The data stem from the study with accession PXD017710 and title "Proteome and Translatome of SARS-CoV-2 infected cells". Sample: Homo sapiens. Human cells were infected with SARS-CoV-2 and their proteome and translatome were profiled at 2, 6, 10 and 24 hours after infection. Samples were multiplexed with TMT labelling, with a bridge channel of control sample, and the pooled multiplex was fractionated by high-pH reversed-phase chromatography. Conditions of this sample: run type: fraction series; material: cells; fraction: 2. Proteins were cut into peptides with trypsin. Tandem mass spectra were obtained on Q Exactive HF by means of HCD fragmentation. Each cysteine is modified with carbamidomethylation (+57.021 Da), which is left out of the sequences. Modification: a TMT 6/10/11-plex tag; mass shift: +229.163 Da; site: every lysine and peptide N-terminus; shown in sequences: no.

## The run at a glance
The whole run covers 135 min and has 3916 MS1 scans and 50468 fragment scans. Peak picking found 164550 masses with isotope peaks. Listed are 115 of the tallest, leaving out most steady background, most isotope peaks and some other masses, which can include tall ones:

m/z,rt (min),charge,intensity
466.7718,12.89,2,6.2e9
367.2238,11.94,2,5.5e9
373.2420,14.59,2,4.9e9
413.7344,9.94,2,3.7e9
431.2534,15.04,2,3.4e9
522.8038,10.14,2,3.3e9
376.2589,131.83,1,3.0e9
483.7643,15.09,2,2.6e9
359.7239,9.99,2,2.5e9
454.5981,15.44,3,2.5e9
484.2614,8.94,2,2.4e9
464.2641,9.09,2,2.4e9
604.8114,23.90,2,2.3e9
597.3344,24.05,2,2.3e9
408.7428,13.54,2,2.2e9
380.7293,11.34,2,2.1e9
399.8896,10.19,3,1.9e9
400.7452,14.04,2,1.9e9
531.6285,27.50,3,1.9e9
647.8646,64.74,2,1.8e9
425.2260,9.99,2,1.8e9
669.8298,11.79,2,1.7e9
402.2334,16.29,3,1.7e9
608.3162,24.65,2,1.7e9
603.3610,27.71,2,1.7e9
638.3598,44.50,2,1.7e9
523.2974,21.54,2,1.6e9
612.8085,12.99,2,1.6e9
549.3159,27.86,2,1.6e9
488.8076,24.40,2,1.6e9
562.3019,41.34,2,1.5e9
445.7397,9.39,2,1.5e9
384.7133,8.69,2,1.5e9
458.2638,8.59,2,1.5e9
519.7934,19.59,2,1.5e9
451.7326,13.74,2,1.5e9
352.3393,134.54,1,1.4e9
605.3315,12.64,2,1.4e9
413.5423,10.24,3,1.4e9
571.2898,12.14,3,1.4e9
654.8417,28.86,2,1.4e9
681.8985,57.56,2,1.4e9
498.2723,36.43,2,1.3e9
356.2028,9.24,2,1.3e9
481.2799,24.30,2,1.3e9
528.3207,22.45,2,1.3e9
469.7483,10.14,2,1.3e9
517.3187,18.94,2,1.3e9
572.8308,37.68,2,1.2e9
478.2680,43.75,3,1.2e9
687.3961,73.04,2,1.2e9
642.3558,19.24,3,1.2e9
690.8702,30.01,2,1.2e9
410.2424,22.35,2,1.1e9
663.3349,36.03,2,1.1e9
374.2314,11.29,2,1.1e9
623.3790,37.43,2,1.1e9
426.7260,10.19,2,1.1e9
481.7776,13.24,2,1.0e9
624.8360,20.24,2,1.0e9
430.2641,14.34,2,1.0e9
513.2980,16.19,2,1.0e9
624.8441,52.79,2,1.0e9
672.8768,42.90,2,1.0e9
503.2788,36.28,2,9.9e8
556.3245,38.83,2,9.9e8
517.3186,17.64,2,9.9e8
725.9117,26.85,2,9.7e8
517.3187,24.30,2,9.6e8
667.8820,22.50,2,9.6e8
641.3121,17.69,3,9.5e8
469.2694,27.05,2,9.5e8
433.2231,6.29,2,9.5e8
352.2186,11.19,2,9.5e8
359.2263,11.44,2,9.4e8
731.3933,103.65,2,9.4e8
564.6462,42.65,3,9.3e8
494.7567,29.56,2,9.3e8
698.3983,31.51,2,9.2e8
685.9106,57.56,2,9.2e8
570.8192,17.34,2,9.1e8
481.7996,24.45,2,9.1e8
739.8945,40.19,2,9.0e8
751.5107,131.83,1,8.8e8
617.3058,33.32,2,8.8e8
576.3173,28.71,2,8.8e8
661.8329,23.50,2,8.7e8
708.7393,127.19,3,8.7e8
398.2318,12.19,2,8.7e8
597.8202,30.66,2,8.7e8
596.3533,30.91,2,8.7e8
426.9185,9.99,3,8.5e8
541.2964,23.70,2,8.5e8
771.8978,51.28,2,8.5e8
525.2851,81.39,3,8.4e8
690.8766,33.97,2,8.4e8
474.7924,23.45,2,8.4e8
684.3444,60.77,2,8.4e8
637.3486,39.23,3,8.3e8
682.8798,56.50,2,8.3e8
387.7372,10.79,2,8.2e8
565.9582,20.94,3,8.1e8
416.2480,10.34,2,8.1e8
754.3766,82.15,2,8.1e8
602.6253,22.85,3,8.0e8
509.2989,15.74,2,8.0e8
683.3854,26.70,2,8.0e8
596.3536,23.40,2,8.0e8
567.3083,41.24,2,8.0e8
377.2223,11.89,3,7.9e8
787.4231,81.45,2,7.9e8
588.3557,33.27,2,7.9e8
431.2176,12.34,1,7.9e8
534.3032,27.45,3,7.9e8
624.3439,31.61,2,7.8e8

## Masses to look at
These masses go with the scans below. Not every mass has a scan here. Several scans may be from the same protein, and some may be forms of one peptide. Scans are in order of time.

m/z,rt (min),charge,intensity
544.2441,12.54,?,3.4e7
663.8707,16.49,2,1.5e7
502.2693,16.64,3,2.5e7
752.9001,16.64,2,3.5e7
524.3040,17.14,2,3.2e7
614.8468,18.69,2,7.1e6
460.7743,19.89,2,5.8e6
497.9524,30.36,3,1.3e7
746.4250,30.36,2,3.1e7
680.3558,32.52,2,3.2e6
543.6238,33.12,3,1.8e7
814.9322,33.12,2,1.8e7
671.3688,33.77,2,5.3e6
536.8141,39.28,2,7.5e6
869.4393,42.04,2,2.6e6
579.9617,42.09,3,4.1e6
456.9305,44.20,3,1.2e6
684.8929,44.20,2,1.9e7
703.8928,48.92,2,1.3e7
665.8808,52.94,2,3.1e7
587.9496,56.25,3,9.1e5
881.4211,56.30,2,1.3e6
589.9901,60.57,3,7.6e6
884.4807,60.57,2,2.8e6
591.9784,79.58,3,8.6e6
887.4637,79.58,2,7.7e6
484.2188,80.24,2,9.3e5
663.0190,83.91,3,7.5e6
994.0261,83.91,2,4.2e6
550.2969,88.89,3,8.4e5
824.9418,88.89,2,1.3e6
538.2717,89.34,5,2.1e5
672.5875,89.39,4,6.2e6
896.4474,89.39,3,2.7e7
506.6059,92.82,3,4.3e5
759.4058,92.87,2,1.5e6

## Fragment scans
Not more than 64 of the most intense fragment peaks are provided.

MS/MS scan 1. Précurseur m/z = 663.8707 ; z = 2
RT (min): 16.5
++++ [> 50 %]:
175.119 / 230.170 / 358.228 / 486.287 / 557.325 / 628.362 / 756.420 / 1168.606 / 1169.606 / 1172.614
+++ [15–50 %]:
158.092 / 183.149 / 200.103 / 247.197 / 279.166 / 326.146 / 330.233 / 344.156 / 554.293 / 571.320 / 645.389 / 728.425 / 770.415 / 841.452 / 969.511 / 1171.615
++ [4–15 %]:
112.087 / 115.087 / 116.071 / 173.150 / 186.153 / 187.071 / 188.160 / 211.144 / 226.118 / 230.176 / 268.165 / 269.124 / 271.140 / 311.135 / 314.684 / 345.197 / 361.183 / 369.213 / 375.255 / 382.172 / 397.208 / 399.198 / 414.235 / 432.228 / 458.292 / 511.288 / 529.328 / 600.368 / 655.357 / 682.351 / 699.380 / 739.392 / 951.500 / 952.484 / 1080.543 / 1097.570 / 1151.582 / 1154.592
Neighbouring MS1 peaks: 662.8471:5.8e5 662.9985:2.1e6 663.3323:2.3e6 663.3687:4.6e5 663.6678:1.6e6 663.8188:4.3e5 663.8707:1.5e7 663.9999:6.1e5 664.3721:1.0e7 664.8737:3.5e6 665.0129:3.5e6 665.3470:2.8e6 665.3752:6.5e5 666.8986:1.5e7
Marked peaks: y1+ +R (175.119), y3+ +GE (361.183), y5+ +PL (571.320), y6+ +Q (699.380), y7+ +A (770.415), y8+ +A (841.452), y9+ +Q (969.511), b1+ +Q (358.228), b2+ +Q (486.287), b3+ +A (557.325), b4+ +A (628.362), b5+ +Q (756.420), y1-NH3+ (158.092), y3-NH3+ (344.156), y5-NH3+ (554.293), y6-NH3+ (682.351), y9-H2O+ (951.500), y9-NH3+ (952.484), b5-NH3+ (739.392), a1+ (330.233), a2+ (458.292), a3+ (529.328), a4+ (600.368), a5+ (728.425), precursor-NH3++ (655.357), PL-CO internal (183.149), GE internal (187.071), QA internal (200.103), PL internal (211.144), QP internal (226.118), PLG internal (268.165), QAA internal (271.140), PLGE internal (397.208), QAAQ internal (399.198), imm(R-NH3) (112.087), tag ion (230.170)
Leading candidate: QQAAQPLGER
ID confidence: 0.99
Lower-ranked matches: none found
Source protein: Ethanolamine-phosphate cytidylyltransferase (PCYT2, Q99447)

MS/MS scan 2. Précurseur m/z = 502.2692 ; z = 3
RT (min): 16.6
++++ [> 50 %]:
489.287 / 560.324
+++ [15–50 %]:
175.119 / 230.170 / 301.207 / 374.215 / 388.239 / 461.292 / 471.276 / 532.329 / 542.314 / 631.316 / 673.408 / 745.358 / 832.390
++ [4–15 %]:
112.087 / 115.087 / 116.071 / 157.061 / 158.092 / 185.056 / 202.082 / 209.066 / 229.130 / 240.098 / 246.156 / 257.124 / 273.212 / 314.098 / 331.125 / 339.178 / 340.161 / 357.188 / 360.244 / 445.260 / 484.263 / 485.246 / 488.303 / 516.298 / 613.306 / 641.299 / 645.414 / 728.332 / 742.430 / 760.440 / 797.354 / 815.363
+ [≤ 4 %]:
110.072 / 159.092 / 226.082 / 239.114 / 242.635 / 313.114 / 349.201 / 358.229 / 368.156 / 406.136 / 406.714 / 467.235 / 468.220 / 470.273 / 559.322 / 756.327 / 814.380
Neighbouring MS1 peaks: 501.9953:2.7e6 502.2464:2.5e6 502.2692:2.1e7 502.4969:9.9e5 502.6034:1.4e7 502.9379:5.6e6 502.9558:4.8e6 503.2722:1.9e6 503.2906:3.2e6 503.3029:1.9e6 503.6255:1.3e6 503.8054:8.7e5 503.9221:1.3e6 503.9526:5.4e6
Marked peaks: y1+ +R (175.119), y2+ +A (246.156), y3+ +Q (374.215), y5+ +EQ (631.316), y6+ +N (745.358), y7+ +S (832.390), b1+ +A (301.207), b2+ +S (388.239), b3+ +T (489.287), b4+ +A (560.324), b5+ +L (673.408), b6+ +S (760.440), y1-NH3+ (158.092), y2-NH3+ (229.130), y3-NH3+ (357.188), y4-H2O+ (484.263), y4-NH3+ (485.246), y5-H2O+ (613.306), y6-NH3+ (728.332), y7-H2O+ (814.380), y7-NH3+ (815.363), b3-H2O+ (471.276), b4-H2O+ (542.314), b6-H2O+ (742.430), a1+ (273.212), a2+ (360.244), a3+ (461.292), a4+ (532.329), a5+ (645.414), SN internal (202.082), QQ internal (257.124), SNE-H2O internal (313.114), SNE internal (331.125), imm(R-NH3) (112.087), tag ion (230.170)
Leading candidate: ASTALSNEQQAR
ID confidence: 0.99
Lower-ranked matches: none found
Source protein: Nucleoprotein TPR (TPR, P12270)

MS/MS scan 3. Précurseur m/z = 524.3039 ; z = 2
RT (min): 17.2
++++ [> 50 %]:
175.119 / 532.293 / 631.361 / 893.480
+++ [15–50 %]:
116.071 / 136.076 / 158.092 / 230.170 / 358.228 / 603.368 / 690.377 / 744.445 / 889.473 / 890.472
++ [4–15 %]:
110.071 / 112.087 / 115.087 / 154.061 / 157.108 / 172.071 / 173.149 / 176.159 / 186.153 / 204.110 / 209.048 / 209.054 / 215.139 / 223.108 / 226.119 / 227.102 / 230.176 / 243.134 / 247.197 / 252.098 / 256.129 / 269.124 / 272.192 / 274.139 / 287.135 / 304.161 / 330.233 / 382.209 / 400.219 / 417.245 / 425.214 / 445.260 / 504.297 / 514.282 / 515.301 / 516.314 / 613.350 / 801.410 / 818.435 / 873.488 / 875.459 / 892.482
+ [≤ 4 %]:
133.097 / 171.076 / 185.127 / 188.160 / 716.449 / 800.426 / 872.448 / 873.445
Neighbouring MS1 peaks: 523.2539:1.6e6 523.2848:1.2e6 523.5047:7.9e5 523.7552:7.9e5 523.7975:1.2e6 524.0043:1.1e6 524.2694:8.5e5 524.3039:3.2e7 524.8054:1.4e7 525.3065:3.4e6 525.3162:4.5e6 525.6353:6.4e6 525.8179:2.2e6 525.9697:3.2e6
Marked peaks: y1+ +R (175.119), y2+ +E (304.161), y3+ +L (417.245), y4+ +V (516.314), y6+ +SS (690.377), b1+ +Q (358.228), b2+ +S (445.260), b3+ +S (532.293), b4+ +V (631.361), b5+ +L (744.445), b6+ +E (873.488), y1-H2O+ (157.108), y1-NH3+ (158.092), y2-NH3+ (287.135), y3-NH3+ (400.219), b3-H2O+ (514.282), b4-H2O+ (613.350), a1+ (330.233), a3+ (504.297), a4+ (603.368), a5+ (716.449), precursor-H2O++ (515.301), LE-CO internal (215.139), LE internal (243.134), SSV-H2O internal (256.129), SSV internal (274.139), imm(R-NH3) (112.087), tag ion (230.170)
Leading candidate: QSSVLER
ID confidence: 0.99
Lower-ranked matches: none found
Source protein: Nucleoprotein TPR (TPR, P12270)

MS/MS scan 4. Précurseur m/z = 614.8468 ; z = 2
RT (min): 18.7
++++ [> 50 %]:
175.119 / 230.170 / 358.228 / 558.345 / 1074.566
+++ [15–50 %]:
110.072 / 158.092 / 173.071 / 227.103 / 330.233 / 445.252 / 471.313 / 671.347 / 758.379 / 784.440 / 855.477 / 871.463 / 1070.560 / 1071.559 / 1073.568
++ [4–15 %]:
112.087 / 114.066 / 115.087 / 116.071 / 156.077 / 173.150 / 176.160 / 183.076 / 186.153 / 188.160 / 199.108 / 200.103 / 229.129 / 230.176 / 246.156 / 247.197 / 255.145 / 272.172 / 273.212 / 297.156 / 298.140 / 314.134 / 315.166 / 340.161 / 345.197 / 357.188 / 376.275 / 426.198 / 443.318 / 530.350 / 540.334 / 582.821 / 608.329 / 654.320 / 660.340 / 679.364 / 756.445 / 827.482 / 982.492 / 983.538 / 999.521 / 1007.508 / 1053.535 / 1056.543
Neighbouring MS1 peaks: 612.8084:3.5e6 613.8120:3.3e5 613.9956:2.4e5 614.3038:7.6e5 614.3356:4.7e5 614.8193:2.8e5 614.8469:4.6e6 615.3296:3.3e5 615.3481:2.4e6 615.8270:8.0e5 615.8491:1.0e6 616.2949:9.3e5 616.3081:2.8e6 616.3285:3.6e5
Marked peaks: y1+ +R (175.119), y2+ +A (246.156), y4+ +AQ (445.252), y6+ +PE (671.347), y7+ +S (758.379), y8+ +L (871.463), b1+ +Q (358.228), b2+ +L (471.313), b3+ +S (558.345), b5+ +PE (784.440), b6+ +A (855.477), b7+ +Q (983.538), y1-NH3+ (158.092), y2-NH3+ (229.129), y3-NH3+ (357.188), y6-NH3+ (654.320), b3-H2O+ (540.334), a1+ (330.233), a2+ (443.318), a3+ (530.350), a5+ (756.445), a6+ (827.482), PE-CO internal (199.108), AQ internal (200.103), PE internal (227.103), PEA internal (298.140), SPE internal (314.134), PEAQ internal (426.198), imm(R-NH3) (112.087), tag ion (230.170)
Leading candidate: QLSPEAQAR
ID confidence: 0.99
Lower-ranked matches: none found
Source protein: PHD finger protein 14 (PHF14, O94880)

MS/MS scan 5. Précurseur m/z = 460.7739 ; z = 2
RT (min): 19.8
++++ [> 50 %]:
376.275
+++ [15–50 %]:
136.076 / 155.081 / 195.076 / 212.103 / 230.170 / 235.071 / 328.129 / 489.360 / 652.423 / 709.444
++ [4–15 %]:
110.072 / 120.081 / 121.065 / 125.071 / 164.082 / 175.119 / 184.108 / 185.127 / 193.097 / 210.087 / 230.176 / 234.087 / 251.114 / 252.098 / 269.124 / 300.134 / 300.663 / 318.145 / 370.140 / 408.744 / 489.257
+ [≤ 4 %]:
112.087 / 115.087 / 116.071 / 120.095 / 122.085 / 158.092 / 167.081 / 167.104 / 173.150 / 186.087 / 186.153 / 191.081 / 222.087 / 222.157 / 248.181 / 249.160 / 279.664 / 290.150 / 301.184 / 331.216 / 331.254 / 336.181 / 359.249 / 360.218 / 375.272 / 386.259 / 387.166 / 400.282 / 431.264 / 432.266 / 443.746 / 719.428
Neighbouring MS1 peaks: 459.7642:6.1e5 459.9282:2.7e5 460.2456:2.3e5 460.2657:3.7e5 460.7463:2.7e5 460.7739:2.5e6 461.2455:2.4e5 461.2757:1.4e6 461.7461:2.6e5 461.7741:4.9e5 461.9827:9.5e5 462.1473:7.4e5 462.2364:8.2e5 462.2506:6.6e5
Marked peaks: no ion series assigned
Leading candidate: no peptide assigned

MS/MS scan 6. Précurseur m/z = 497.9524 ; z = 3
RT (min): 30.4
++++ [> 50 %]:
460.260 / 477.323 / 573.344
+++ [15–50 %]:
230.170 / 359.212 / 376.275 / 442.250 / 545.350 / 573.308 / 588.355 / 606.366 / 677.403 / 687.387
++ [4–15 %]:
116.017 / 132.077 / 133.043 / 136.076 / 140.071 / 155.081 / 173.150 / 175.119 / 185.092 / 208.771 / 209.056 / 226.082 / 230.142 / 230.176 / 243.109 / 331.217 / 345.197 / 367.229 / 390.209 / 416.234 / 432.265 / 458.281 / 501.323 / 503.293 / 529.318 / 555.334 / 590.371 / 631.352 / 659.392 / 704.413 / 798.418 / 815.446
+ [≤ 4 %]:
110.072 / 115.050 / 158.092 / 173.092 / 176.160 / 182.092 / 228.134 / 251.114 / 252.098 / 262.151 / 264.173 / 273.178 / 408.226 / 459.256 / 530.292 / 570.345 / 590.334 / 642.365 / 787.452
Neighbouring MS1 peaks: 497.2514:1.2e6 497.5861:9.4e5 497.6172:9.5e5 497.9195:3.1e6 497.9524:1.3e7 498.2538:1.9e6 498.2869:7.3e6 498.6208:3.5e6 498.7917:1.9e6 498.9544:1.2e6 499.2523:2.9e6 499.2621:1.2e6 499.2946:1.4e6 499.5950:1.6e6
Marked peaks: y1+ +K (376.275), y2+ +T (477.323), y3+ +E (606.366), y4+ +A (677.403), b1+ +E (359.212), b2+ +T (460.260), b3+ +L (573.344), b4+ +N (687.387), b5+ +Q (815.446), y3-H2O+ (588.355), y4-H2O+ (659.392), y5-H2O+ (787.452), b2-H2O+ (442.250), b3-H2O+ (555.334), b5-NH3+ (798.418), a1+ (331.217), a2+ (432.265), a3+ (545.350), LN internal (228.134), NQ internal (243.109), tag ion (230.170)
Leading candidate: ETLNQAETK
ID confidence: 0.99
Lower-ranked matches: none found
Source protein: Nucleoprotein TPR (TPR, P12270)

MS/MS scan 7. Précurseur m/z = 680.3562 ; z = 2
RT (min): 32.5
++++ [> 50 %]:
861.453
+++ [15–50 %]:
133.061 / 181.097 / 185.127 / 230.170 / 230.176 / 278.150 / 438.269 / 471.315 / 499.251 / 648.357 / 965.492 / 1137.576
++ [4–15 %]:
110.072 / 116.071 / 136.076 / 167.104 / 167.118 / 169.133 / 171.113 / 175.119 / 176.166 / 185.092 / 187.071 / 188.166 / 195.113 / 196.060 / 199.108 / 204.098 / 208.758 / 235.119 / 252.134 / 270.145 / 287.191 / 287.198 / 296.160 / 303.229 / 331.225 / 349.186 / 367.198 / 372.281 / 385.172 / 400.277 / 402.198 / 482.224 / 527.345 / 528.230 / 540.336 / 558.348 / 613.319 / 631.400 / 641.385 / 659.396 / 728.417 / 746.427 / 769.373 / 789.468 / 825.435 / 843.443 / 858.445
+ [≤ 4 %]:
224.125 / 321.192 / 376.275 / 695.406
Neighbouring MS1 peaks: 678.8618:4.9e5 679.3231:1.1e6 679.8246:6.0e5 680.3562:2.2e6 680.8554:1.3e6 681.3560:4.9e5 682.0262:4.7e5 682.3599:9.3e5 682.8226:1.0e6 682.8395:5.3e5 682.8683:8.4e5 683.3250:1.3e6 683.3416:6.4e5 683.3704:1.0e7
Marked peaks: y1+ +N (133.061), y2+ +A (204.098), y4+ +PT (402.198), y5+ +P (499.251), b1+ +G (287.191), b2+ +I (400.277), b3+ +A (471.315), b4+ +S (558.348), b5+ +T (659.396), b6+ +S (746.427), b7+ +D (861.453), y2-NH3+ (187.071), y4-NH3+ (385.172), y5-NH3+ (482.224), b4-H2O+ (540.336), b5-H2O+ (641.385), b6-H2O+ (728.417), b7-H2O+ (843.443), a2+ (372.281), a5+ (631.400), PTA-H2O internal (252.134), PTA internal (270.145), PPT-H2O internal (278.150), PPT internal (296.160), PPTA internal (367.198), tag ion (230.170)
Leading candidate: GIASTSDPPTAN
ID confidence: 0.90
Lower-ranked matches: none found
Source protein: Nucleoprotein TPR (TPR, P12270)

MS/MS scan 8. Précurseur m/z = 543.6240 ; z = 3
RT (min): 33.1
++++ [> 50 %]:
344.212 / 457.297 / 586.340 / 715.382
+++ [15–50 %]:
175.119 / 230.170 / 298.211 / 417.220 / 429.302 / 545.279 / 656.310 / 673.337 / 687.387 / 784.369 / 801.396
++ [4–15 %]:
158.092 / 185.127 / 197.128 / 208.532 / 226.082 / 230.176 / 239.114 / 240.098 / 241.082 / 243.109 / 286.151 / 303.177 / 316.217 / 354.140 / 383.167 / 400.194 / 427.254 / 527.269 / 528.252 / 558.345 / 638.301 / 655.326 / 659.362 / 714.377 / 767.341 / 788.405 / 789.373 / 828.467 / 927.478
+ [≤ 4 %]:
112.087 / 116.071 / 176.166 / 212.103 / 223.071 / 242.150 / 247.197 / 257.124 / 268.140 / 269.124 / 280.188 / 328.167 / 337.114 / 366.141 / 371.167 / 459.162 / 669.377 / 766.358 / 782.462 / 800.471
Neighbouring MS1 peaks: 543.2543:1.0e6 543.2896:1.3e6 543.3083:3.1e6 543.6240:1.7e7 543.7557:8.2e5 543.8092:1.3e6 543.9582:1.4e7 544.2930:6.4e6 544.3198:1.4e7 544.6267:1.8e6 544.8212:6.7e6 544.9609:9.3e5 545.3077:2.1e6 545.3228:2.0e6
Marked peaks: y1+ +R (175.119), y2+ +Q (303.177), y3+ +N (417.220), y4+ +Q (545.279), y5+ +Q (673.337), y6+ +Q (801.396), b1+ +N (344.212), b2+ +I (457.297), b3+ +E (586.340), b4+ +E (715.382), b5+ +L (828.467), y1-NH3+ (158.092), y2-NH3+ (286.151), y3-NH3+ (400.194), y4-H2O+ (527.269), y4-NH3+ (528.252), y5-NH3+ (656.310), y6-NH3+ (784.369), a1+ (316.217), a2+ (429.302), a3+ (558.345), a4+ (687.387), a5+ (800.471), LQ internal (242.150), QN internal (243.109), QQ internal (257.124), QQN internal (371.167), imm(R-NH3) (112.087), tag ion (230.170)
Leading candidate: NIEELQQQNQR
ID confidence: 0.99
Lower-ranked matches: none found
Source protein: Nucleoprotein TPR (TPR, P12270)

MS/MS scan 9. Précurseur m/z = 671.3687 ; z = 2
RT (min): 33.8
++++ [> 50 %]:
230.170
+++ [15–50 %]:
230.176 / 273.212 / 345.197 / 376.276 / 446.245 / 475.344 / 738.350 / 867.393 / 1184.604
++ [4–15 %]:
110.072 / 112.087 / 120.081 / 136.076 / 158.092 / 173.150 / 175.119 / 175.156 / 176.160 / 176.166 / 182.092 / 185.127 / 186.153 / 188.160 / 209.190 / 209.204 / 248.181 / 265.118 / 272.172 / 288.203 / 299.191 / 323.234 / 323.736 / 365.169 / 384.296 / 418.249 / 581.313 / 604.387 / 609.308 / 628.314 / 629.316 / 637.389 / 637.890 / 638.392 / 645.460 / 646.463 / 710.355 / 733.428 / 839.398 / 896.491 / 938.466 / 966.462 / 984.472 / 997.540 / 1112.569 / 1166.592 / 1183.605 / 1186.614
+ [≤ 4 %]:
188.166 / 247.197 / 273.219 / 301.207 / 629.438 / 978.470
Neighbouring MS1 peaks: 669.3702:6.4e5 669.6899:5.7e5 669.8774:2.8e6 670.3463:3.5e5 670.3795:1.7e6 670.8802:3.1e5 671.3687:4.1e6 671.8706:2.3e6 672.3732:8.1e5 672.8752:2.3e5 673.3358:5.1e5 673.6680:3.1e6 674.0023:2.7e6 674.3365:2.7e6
Marked peaks: y1+ +K (376.276), y2+ +V (475.344), y3+ +E (604.387), y4+ +E (733.428), y5+ +Y (896.491), y6+ +T (997.540), b1+ +D (345.197), b2+ +T (446.245), b3+ +Y (609.308), b4+ +E (738.350), b5+ +E (867.393), b6+ +V (966.462), a2+ (418.249), a3+ (581.313), a4+ (710.355), a5+ (839.398), a6+ (938.466), imm(Y) (136.076), tag ion (230.170)
Leading candidate: DTYEEVK
ID confidence: 0.99
Lower-ranked matches: none found
Source protein: Ethanolamine-phosphate cytidylyltransferase (PCYT2, Q99447)

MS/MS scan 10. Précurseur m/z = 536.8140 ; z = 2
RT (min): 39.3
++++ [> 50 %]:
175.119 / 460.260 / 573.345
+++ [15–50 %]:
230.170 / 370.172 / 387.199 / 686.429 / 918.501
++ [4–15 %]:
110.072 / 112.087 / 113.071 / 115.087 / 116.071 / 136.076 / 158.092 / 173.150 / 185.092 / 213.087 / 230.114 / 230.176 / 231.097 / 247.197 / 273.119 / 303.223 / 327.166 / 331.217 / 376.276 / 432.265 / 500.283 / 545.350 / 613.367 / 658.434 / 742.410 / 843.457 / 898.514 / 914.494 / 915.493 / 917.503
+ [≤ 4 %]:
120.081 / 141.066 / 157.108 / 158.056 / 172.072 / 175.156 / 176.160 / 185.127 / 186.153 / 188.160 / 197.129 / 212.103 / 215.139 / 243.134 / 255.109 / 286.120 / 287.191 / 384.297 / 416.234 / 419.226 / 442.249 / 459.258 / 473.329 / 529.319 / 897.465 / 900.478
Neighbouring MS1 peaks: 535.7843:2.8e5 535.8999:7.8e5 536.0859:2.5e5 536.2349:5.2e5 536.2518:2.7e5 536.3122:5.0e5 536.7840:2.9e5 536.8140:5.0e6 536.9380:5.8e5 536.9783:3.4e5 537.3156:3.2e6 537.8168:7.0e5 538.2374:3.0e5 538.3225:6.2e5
Marked peaks: y1+ +R (175.119), y3+ +PD (387.199), y4+ +I (500.283), y5+ +I (613.367), y6+ +E (742.410), b1+ +T (331.217), b2+ +E (460.260), b3+ +I (573.345), b4+ +I (686.429), b6+ +PD (898.514), y1-H2O+ (157.108), y1-NH3+ (158.092), y2-NH3+ (273.119), y3-NH3+ (370.172), b2-H2O+ (442.249), a1+ (303.223), a2+ (432.265), a3+ (545.350), a4+ (658.434), PD-CO internal (185.092), PD internal (213.087), EI-CO internal (215.139), EI internal (243.134), imm(R-NH3) (112.087), tag ion (230.170)
Leading candidate: TEIIPDR
ID confidence: 0.99
Lower-ranked matches: none found
Source protein: Ethanolamine-phosphate cytidylyltransferase (PCYT2, Q99447)

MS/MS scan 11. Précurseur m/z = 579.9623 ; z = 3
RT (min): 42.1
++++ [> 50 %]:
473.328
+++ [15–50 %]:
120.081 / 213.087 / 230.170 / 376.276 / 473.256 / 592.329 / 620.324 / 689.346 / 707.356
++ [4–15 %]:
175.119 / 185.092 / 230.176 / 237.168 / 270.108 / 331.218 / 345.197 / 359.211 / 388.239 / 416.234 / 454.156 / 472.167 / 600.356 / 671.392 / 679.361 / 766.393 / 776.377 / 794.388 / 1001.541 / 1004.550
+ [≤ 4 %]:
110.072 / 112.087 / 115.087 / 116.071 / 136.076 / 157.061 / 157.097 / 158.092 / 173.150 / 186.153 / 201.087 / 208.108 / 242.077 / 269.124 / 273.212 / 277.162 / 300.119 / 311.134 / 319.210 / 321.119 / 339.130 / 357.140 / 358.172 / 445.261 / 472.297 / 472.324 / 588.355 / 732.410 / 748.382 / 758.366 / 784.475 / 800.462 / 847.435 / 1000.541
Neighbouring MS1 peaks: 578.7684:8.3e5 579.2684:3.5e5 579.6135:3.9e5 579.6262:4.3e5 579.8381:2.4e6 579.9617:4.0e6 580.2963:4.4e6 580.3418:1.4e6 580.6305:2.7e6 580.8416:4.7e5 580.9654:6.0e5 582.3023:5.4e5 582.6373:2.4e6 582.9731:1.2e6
Marked peaks: y1+ +K (376.276), y2+ +P (473.328), y2++ (237.168), y3+ +D (588.355), y5+ +GS (732.410), y6+ +D (847.435), b1+ +D (345.197), b2+ +A (416.234), b3+ +G (473.256), b4+ +F (620.324), b5+ +S (707.356), b6+ +S (794.388), b5-H2O+ (689.346), b6-H2O+ (776.377), a2+ (388.239), a3+ (445.261), a4+ (592.329), a5+ (679.361), a6+ (766.393), SP-CO internal (157.097), SP internal (185.092), PD internal (213.087), PDG internal (270.108), SPD internal (300.119), SPDG internal (357.140), PDGSD internal (472.167), imm(F) (120.081), tag ion (230.170)
Leading candidate: DAGFSSPDGSDPK
ID confidence: 0.99
Lower-ranked matches: none found
Source protein: WD repeat-containing protein 48 (WDR48, Q8TAF3)

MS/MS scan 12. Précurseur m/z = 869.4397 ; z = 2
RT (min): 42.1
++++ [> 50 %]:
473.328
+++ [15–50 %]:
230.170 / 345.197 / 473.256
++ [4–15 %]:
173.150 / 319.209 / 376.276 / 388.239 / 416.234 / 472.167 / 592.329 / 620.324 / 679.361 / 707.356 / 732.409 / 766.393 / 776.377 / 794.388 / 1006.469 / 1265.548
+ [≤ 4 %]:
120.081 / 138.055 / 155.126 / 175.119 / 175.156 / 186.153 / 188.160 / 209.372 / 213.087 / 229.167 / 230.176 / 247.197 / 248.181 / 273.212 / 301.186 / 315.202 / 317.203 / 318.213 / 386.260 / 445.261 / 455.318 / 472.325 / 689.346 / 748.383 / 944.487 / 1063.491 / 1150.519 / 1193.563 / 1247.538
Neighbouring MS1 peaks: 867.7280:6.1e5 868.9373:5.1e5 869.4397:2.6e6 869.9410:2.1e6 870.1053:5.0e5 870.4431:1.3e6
Same neutral mass as scan 11, at another charge and at about the same time. Shared peaks include that scan's b2+, b3+, b4+, b5+, b6+, y1+, y2+ and y5+.
Marked peaks: y1+ +K (376.276), y2+ +P (473.328), y5+ +GSD (732.409), y7+ +PD (944.487), b1+ +D (345.197), b2+ +A (416.234), b3+ +G (473.256), b4+ +F (620.324), b5+ +S (707.356), b6+ +S (794.388), b8+ +PD (1006.469), b9+ +G (1063.491), b10+ +S (1150.519), b11+ +D (1265.548), y2-H2O+ (455.318), b5-H2O+ (689.346), b6-H2O+ (776.377), b11-H2O+ (1247.538), a1+ (317.203), a2+ (388.239), a3+ (445.261), a4+ (592.329), a5+ (679.361), a6+ (766.393), PD internal (213.087), PDGSD internal (472.167), imm(F) (120.081), tag ion (230.170)
Leading candidate: DAGFSSPDGSDPK
ID confidence: 0.99
Lower-ranked matches: none found
Source protein: WD repeat-containing protein 48 (WDR48, Q8TAF3)

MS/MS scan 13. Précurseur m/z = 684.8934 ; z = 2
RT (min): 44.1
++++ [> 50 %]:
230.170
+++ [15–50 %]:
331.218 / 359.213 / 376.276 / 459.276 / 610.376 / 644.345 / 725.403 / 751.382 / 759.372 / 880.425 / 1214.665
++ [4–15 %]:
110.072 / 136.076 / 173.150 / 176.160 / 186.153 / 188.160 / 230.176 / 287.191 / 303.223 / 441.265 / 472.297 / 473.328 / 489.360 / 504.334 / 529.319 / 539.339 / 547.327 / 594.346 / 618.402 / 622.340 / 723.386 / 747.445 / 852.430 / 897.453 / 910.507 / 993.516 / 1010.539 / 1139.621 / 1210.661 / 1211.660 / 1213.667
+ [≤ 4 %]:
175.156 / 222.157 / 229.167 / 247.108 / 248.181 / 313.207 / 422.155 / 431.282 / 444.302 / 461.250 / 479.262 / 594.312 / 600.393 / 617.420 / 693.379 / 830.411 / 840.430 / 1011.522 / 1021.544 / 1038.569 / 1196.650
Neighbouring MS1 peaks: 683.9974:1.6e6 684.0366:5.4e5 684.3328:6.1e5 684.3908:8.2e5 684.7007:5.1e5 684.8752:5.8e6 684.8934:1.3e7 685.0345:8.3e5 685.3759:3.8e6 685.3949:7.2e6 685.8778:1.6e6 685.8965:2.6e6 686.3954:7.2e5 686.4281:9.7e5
Marked peaks: y1+ +K (376.276), y2+ +L (489.360), y3+ +E (618.402), y4+ +E (747.445), y5+ +Y (910.507), y6+ +Q (1038.569), b1+ +T (331.218), b2+ +Q (459.276), b3+ +Y (622.340), b4+ +E (751.382), b5+ +E (880.425), b6+ +L (993.516), y3-H2O+ (600.393), y6-NH3+ (1021.544), b2-H2O+ (441.265), a1+ (303.223), a2+ (431.282), a3+ (594.346), a4+ (723.386), a5+ (852.430), YEE internal (422.155), imm(Y) (136.076), tag ion (230.170)
Leading candidate: TQYEELK
ID confidence: 0.99
Lower-ranked matches: none found
Source protein: Nucleoprotein TPR (TPR, P12270)

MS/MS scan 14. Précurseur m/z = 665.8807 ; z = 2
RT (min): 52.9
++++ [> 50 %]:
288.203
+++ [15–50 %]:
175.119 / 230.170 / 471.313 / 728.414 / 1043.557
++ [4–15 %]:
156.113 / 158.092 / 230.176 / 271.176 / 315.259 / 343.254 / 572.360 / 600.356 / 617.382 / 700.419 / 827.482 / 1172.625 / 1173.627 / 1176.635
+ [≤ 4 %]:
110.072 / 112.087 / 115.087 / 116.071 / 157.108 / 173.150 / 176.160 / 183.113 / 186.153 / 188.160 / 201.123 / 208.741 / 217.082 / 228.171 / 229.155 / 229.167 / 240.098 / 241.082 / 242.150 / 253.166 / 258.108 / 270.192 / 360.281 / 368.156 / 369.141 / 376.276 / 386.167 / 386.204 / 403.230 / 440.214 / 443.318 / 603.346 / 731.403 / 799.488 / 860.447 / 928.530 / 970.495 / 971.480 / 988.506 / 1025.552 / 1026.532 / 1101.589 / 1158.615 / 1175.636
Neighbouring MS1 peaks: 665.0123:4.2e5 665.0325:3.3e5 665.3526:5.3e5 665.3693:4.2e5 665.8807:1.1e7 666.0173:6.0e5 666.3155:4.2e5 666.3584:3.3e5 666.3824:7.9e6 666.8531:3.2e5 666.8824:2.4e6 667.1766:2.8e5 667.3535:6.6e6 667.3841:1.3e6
Marked peaks: y1+ +R (175.119), y2+ +L (288.203), y3+ +D (403.230), y5+ +VT (603.346), y6+ +Q (731.403), y7+ +E (860.447), y8+ +Q (988.506), b1+ +L (343.254), b2+ +Q (471.313), b3+ +E (600.356), b4+ +Q (728.414), b5+ +V (827.482), b6+ +T (928.530), b7+ +D (1043.557), y1-H2O+ (157.108), y1-NH3+ (158.092), y2-H2O+ (270.192), y2-NH3+ (271.176), y3-NH3+ (386.204), y8-H2O+ (970.495), y8-NH3+ (971.480), b7-H2O+ (1025.552), b7-NH3+ (1026.532), a1+ (315.259), a2+ (443.318), a3+ (572.360), a4+ (700.419), a5+ (799.488), VT-H2O internal (183.113), VT internal (201.123), TD internal (217.082), QE-H2O internal (240.098), QE internal (258.108), QEQ-H2O internal (368.156), QEQ internal (386.167), imm(R-NH3) (112.087), tag ion (230.170)
Leading candidate: LQEQVTDLR
ID confidence: 0.99
Lower-ranked matches: none found
Source protein: Nucleoprotein TPR (TPR, P12270)

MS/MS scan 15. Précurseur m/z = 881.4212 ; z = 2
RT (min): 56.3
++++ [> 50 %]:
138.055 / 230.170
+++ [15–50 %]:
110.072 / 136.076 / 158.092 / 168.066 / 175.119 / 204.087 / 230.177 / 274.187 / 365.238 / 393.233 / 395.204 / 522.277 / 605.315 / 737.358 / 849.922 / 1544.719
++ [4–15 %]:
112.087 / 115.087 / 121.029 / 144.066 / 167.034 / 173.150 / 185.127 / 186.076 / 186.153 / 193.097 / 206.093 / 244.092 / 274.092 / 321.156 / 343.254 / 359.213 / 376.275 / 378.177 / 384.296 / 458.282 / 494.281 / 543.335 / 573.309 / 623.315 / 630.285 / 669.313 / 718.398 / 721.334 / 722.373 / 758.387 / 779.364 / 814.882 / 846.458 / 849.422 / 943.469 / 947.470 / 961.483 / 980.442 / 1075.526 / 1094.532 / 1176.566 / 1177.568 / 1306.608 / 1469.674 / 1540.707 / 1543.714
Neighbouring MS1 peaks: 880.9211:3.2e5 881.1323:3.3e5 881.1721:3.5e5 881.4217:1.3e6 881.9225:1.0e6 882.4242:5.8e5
Marked peaks: y1+ +R (175.119), y3+ +GY (395.204), y5+ +VE (623.315), y6+ +N (737.358), y8+ +QD (980.442), b1+ +Y (393.233), b2+ +E (522.277), b3+ +M(ox) (669.313), y1-NH3+ (158.092), y2-NH3+ (321.156), y3-NH3+ (378.177), y9-H2O+ (1075.526), y10-CH4SO+ (1176.566), b3-CH4SO+ (605.315), b4-CH4SO+ (718.398), b5-CH4SO+ (846.458), b6-CH4SO+ (961.483), a1+ (365.238), a2+ (494.281), precursor-CH4SO++ (849.422), imm(R-NH3) (112.087), imm(Y) (136.076), tag ion (230.170), precursor-CH4SO++ isotope (849.922)
Leading candidate: YEM(ox)LQDNVEGYR
ID confidence: 0.99
Lower-ranked matches: none found
Source protein: Nucleoprotein TPR (TPR, P12270)

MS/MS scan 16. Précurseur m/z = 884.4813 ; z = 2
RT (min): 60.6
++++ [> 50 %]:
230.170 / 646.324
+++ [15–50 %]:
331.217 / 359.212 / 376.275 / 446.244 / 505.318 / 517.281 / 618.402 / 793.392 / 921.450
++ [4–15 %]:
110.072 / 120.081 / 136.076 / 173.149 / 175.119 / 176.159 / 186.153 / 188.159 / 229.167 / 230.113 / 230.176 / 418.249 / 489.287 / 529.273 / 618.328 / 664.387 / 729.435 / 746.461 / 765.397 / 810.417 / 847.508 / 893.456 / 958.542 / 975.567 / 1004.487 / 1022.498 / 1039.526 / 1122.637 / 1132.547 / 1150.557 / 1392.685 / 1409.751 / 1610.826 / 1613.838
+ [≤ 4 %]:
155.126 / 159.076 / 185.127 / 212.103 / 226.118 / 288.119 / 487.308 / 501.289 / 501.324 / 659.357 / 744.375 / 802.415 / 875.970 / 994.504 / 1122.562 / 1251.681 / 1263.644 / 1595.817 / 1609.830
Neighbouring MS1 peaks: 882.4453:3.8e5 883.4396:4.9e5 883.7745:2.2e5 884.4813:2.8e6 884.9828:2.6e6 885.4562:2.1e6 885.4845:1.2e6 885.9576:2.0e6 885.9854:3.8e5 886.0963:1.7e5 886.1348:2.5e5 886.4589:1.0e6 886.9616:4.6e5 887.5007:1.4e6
Marked peaks: y1+ +K (376.275), y2+ +E (505.318), y3+ +L (618.402), y4+ +Q (746.461), y5+ +T (847.508), y6+ +Q (975.567), y7+ +F (1122.637), y8+ +E (1251.681), y10+ +SA (1409.751), b1+ +E (359.212), b2+ +S (446.244), b3+ +A (517.281), b4+ +E (646.324), b5+ +F (793.392), b6+ +Q (921.450), b7+ +T (1022.498), b8+ +Q (1150.557), b9+ +L (1263.644), b10+ +E (1392.685), y2-H2O+ (487.308), y4-NH3+ (729.435), y6-NH3+ (958.542), b7-H2O+ (1004.487), b8-H2O+ (1132.547), a1+ (331.217), a2+ (418.249), a3+ (489.287), a4+ (618.328), a5+ (765.397), a6+ (893.456), a7+ (994.504), a8+ (1122.562), precursor-NH3++ (875.970), SA internal (159.076), QT-H2O internal (212.103), QT internal (230.113), SAE internal (288.119), imm(F) (120.081), tag ion (230.170)
Leading candidate: ESAEFQTQLEK
ID confidence: 0.99
Lower-ranked matches: none found
Source protein: Nucleoprotein TPR (TPR, P12270)

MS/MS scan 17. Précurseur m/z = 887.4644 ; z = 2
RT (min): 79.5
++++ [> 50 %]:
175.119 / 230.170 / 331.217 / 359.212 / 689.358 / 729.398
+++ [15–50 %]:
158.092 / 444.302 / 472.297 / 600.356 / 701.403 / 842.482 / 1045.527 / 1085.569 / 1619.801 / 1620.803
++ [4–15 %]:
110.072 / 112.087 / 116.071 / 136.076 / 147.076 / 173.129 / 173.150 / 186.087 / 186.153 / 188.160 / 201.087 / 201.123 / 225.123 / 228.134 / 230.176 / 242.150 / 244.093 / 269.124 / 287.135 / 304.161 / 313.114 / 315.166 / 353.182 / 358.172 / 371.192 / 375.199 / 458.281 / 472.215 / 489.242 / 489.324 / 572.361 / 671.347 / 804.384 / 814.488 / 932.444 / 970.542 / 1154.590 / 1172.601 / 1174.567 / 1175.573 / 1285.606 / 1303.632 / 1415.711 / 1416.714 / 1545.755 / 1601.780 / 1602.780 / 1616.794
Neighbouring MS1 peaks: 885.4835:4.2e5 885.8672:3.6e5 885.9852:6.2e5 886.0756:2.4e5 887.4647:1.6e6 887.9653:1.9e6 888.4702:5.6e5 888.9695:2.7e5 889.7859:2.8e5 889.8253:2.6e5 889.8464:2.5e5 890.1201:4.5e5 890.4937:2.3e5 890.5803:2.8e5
Marked peaks: y1+ +R (175.119), y2+ +E (304.161), y3+ +A (375.199), y4+ +N (489.242), y6+ +SL (689.358), y7+ +D (804.384), y8+ +Q (932.444), y9+ +L (1045.527), y10+ +E (1174.567), y12+ +LQ (1415.711), b1+ +E (359.212), b2+ +L (472.297), b3+ +Q (600.356), b4+ +E (729.398), b5+ +L (842.482), b6+ +Q (970.542), b7+ +D (1085.569), b8+ +S (1172.601), y1-NH3+ (158.092), y2-NH3+ (287.135), y3-NH3+ (358.172), y4-NH3+ (472.215), y6-H2O+ (671.347), y11-NH3+ (1285.606), b8-H2O+ (1154.590), a1+ (331.217), a2+ (444.302), a3+ (572.361), a4+ (701.403), a5+ (814.488), SL-CO internal (173.129), NA internal (186.087), AE internal (201.087), SL internal (201.123), LN internal (228.134), LQ internal (242.150), QD internal (244.093), SLN internal (315.166), LQE-H2O internal (353.182), LQE internal (371.192), imm(R-NH3) (112.087), tag ion (230.170), y10+ isotope (1175.573), y12+ isotope (1416.714)
Leading candidate: ELQELQDSLNAER
ID confidence: 0.99
Lower-ranked matches: none found
Source protein: Nucleoprotein TPR (TPR, P12270)

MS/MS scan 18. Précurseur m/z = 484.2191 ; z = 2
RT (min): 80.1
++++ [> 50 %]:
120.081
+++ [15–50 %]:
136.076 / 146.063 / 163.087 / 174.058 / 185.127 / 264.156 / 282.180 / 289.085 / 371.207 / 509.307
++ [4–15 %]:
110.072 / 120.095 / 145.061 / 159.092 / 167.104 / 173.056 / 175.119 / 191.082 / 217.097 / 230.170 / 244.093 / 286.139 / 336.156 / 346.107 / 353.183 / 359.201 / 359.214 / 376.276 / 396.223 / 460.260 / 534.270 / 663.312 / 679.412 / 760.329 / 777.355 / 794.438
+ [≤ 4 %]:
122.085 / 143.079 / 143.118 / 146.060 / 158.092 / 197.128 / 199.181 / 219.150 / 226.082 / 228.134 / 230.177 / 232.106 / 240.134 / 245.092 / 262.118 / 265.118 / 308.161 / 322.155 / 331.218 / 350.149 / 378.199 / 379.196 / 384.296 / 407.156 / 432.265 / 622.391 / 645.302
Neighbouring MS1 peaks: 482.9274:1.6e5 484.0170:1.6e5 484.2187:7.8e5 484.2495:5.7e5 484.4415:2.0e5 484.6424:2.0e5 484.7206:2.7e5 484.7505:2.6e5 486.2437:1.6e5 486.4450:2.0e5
Marked peaks: no ion series assigned
Leading candidate: no confident match

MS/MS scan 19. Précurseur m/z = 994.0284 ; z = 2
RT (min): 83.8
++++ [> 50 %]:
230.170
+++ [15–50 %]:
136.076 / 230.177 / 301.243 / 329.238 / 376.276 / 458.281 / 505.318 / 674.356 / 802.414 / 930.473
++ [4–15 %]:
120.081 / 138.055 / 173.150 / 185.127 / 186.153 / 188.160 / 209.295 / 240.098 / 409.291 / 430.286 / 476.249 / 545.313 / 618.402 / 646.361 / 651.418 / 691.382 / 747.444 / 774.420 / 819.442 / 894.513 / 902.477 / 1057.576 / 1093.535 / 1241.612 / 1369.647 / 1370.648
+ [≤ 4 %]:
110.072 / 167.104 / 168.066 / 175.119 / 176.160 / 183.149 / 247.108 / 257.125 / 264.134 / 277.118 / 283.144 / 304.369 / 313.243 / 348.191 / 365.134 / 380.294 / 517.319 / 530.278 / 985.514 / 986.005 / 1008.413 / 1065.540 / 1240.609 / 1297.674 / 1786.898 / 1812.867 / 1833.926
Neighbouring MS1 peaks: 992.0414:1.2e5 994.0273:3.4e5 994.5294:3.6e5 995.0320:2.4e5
Marked peaks: y1+ +K (376.276), y2+ +E (505.318), y3+ +I (618.402), y4+ +E (747.444), y5+ +F (894.513), y6+ +Y (1057.576), b1+ +V (329.238), b2+ +E (458.281), b3+ +S (545.313), b4+ +E (674.356), b5+ +Q (802.414), b6+ +Q (930.473), b7+ +Y (1093.535), b8+ +F (1240.609), b9+ +E (1369.647), a1+ (301.243), a2+ (430.286), a3+ (517.319), a4+ (646.361), a5+ (774.420), a6+ (902.477), a7+ (1065.540), precursor-NH3++ (985.514), QQ internal (257.125), FE internal (277.118), imm(F) (120.081), imm(Y) (136.076), tag ion (230.170), b9+ isotope (1370.648)
Leading candidate: VESEQQYFEIEK
ID confidence: 0.99
Lower-ranked matches: none found
Source protein: Nucleoprotein TPR (TPR, P12270)

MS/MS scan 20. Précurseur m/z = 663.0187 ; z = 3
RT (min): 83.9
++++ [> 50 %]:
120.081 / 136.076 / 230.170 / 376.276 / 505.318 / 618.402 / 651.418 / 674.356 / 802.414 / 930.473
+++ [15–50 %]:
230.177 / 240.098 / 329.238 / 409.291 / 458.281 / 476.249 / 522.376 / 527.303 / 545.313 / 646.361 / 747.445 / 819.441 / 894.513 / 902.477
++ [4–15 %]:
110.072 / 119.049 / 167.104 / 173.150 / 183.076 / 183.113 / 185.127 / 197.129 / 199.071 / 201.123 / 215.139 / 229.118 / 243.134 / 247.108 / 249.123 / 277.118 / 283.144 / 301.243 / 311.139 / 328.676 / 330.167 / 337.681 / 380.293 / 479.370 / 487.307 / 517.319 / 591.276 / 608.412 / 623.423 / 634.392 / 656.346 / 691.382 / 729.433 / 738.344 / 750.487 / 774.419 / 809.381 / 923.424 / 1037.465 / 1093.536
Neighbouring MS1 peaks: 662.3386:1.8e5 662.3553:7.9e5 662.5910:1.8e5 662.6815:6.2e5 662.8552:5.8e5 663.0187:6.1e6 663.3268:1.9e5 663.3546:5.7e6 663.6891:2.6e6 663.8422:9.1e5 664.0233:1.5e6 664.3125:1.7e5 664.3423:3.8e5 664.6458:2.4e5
Same neutral mass as scan 19, in a different charge state and at about the same time. Shared peaks include scan 19's b5+, b6+, b7+, y1+, y2+, y3+, y4+ and y5+.
Marked peaks: y1+ +K (376.276), y2+ +E (505.318), y3+ +I (618.402), y4+ +E (747.445), y5+ +F (894.513), b1+ +V (329.238), b2+ +E (458.281), b3+ +S (545.313), b4+ +E (674.356), b5+ +Q (802.414), b6+ +Q (930.473), b7+ +Y (1093.536), y2-H2O+ (487.307), y4-H2O+ (729.433), b3-H2O+ (527.303), b4-H2O+ (656.346), a1+ (301.243), a3+ (517.319), a4+ (646.361), a5+ (774.419), a6+ (902.477), EI-CO internal (215.139), EI internal (243.134), FE-CO internal (249.123), FE internal (277.118), YF-CO internal (283.144), YF internal (311.139), imm(F) (120.081), imm(Y) (136.076), tag ion (230.170)
Leading candidate: VESEQQYFEIEK
ID confidence: 0.99
Lower-ranked matches: none found
Source protein: Nucleoprotein TPR (TPR, P12270)

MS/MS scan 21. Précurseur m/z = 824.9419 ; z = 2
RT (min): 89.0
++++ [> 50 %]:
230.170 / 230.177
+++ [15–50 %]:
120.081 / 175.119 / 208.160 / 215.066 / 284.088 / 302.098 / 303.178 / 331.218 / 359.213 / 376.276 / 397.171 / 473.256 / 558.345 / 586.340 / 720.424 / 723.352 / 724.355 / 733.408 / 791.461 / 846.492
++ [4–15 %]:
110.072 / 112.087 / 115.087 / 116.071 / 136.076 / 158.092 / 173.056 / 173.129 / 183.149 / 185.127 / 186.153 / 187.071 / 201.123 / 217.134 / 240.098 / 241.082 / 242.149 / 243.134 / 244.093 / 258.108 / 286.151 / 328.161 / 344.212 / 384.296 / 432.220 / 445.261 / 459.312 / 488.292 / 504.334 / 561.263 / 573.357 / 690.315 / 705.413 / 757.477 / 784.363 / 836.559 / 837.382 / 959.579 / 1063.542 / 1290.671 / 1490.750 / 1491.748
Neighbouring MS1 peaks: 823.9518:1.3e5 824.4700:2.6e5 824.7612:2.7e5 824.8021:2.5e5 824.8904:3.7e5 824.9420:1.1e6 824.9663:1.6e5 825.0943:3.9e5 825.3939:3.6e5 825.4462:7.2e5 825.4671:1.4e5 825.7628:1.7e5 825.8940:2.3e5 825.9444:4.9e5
Marked peaks: y1+ +R (175.119), y2+ +Q (303.178), y3+ +E (432.220), y4+ +E (561.263), y8+ (1063.542), y10+ +NL (1290.671), b1+ +E (359.213), b2+ +N (473.256), b3+ +L (586.340), b4+ +F (733.408), b5+ +I (846.492), b6+ +L (959.579), y1-NH3+ (158.092), y2-NH3+ (286.151), a1+ (331.218), a2+ (445.261), a3+ (558.345), a4+ (705.413), imm(R-NH3) (112.087), imm(F) (120.081), tag ion (230.170)
Leading candidate: ENLFILEEEQR
ID confidence: 0.99
Lower-ranked matches: none found
Source protein: Formimidoyltransferase-cyclodeaminase (FTCD, O95954)

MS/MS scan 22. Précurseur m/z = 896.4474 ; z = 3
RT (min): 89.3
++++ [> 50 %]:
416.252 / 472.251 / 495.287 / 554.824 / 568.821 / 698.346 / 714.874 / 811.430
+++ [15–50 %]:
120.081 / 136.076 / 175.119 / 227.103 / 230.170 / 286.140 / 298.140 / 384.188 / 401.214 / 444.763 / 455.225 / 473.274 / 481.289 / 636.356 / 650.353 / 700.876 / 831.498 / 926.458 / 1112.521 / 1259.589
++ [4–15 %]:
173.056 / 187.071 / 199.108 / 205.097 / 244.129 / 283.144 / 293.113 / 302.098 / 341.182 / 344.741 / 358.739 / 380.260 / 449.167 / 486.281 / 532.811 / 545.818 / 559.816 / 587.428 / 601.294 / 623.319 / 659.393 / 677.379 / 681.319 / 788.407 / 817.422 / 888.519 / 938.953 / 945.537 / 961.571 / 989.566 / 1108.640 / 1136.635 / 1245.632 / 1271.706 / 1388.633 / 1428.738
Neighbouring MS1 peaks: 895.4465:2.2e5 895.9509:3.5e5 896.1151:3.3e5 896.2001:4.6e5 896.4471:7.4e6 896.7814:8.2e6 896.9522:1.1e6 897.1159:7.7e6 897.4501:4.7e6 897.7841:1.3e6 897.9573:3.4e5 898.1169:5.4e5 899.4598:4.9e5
Marked peaks: y1+ +R (175.119), y3+ +PE (401.214), y4+ +A (472.251), y5+ +E (601.294), y6+ +P (698.346), y7+ +I (811.430), y8+ +D (926.458), y10+ +GE (1112.521), y11+ +F (1259.589), y12+ +E (1388.633), b1+ +K (587.428), b2++ +E (358.739), b3+ +D (831.498), b3++ (416.252), b4+ +G (888.519), b4++ (444.763), b5+ +T (989.566), b5++ (495.287), b6+ +F (1136.635), b6++ (568.821), b7++ +Y (650.353), b8+ +E (1428.738), b8++ (714.874), b9++ +F (788.407), b12++ +GED (938.953), y3-NH3+ (384.188), y4-NH3+ (455.225), y6-NH3+ (681.319), b5-H2O++ (486.281), b6-H2O++ (559.816), a5+ (961.571), a6+ (1108.640), DG internal (173.056), GE internal (187.071), PE-CO internal (199.108), FG internal (205.097), PE internal (227.103), YE internal (293.113), PEA internal (298.140), EDG internal (302.098), FGED internal (449.167), imm(F) (120.081), imm(Y) (136.076), tag ion (230.170)
Leading candidate: KEDGTFYEFGEDIPEAPER
ID confidence: 0.99
Lower-ranked matches: none found
Source protein: Asparagine--tRNA ligase, cytoplasmic (NARS1, O43776)

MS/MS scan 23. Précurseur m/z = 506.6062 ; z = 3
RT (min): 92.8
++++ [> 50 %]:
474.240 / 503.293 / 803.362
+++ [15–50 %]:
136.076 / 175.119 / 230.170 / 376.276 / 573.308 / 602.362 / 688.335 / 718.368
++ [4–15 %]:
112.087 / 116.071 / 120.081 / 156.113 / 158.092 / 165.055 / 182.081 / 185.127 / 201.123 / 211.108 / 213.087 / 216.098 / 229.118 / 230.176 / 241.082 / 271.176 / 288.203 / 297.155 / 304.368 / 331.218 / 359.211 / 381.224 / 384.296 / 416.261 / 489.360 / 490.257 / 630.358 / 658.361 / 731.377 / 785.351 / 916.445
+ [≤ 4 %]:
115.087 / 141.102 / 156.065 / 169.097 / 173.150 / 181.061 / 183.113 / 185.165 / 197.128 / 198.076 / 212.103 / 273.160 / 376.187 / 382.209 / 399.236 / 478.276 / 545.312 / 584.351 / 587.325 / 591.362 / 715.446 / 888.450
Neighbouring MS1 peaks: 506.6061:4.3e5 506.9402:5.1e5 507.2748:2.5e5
Marked peaks: y1+ +R (175.119), y2+ +L (288.203), y3+ +Q (416.261), y4+ +S (503.293), y5+ +V (602.362), y6+ +L (715.446), b1+ +E (359.211), b2+ +D (474.240), b3+ +V (573.308), b4+ +D (688.335), b5+ +D (803.362), b6+ +L (916.445), y1-NH3+ (158.092), y2-NH3+ (271.176), y3-NH3+ (399.236), y5-H2O+ (584.351), b5-H2O+ (785.351), a1+ (331.218), a3+ (545.312), a6+ (888.450), DL-CO internal (201.123), SQ internal (216.098), DL internal (229.118), imm(R-NH3) (112.087), tag ion (230.170)
Leading candidate: EDVDDLVSQLR
ID confidence: 0.99
Lower-ranked matches: none found
Source protein: Nucleoprotein TPR (TPR, P12270)

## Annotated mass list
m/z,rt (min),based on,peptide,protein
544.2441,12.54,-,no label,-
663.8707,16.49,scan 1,QQAAQPLGER,PCYT2
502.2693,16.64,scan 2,ASTALSNEQQAR,TPR
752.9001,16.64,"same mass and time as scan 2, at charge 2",ASTALSNEQQAR,TPR
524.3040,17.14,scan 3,QSSVLER,TPR
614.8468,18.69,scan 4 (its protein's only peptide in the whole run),QLSPEAQAR,PHF14 (rests on one peptide)
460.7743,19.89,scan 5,no label,-
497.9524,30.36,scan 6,ETLNQAETK,TPR
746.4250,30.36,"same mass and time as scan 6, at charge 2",ETLNQAETK,TPR
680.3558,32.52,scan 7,GIASTSDPPTAN,TPR
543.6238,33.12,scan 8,NIEELQQQNQR,TPR
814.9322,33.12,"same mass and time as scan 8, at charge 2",NIEELQQQNQR,TPR
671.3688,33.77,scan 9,DTYEEVK,PCYT2
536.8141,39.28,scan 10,TEIIPDR,PCYT2
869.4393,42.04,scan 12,DAGFSSPDGSDPK,WDR48
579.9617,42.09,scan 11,DAGFSSPDGSDPK,WDR48
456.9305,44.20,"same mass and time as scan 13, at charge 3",TQYEELK,TPR
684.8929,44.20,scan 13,TQYEELK,TPR
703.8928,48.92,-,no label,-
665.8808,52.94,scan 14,LQEQVTDLR,TPR
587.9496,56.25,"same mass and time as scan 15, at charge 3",YEM(ox)LQDNVEGYR,TPR
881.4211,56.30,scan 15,YEM(ox)LQDNVEGYR,TPR
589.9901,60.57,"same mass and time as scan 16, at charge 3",ESAEFQTQLEK,TPR
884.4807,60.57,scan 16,ESAEFQTQLEK,TPR
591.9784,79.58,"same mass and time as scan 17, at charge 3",ELQELQDSLNAER,TPR
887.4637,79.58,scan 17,ELQELQDSLNAER,TPR
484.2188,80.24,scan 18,no label,-
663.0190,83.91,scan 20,VESEQQYFEIEK,TPR
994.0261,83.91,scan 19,VESEQQYFEIEK,TPR
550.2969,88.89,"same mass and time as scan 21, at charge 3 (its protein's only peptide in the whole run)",ENLFILEEEQR,FTCD (rests on one peptide)
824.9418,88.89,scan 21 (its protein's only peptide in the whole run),ENLFILEEEQR,FTCD (rests on one peptide)
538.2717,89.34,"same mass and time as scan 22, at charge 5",KEDGTFYEFGEDIPEAPER,NARS1
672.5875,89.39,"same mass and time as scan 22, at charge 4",KEDGTFYEFGEDIPEAPER,NARS1
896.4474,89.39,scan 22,KEDGTFYEFGEDIPEAPER,NARS1
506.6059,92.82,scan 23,EDVDDLVSQLR,TPR
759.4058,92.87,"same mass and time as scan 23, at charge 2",EDVDDLVSQLR,TPR

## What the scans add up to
- Scans 1, 9 and 10: 3 peptides of Ethanolamine-phosphate cytidylyltransferase (PCYT2, Q99447). These scans cover residues 124-130, 310-316 and 376-385 of its 389 residues.
- Scans 2, 3, 6, 7, 8, 13, 14, 15, 16, 17, 19, 20 and 23: 12 peptides of Nucleoprotein TPR (TPR, P12270). These scans cover residues 48-59, 478-484, 542-552, 700-708, 725-736, 932-942, 996-1006, 1054-1065, 1234-1246, 1443-1449, 1481-1489 and 1657-1668 of its 2363 residues.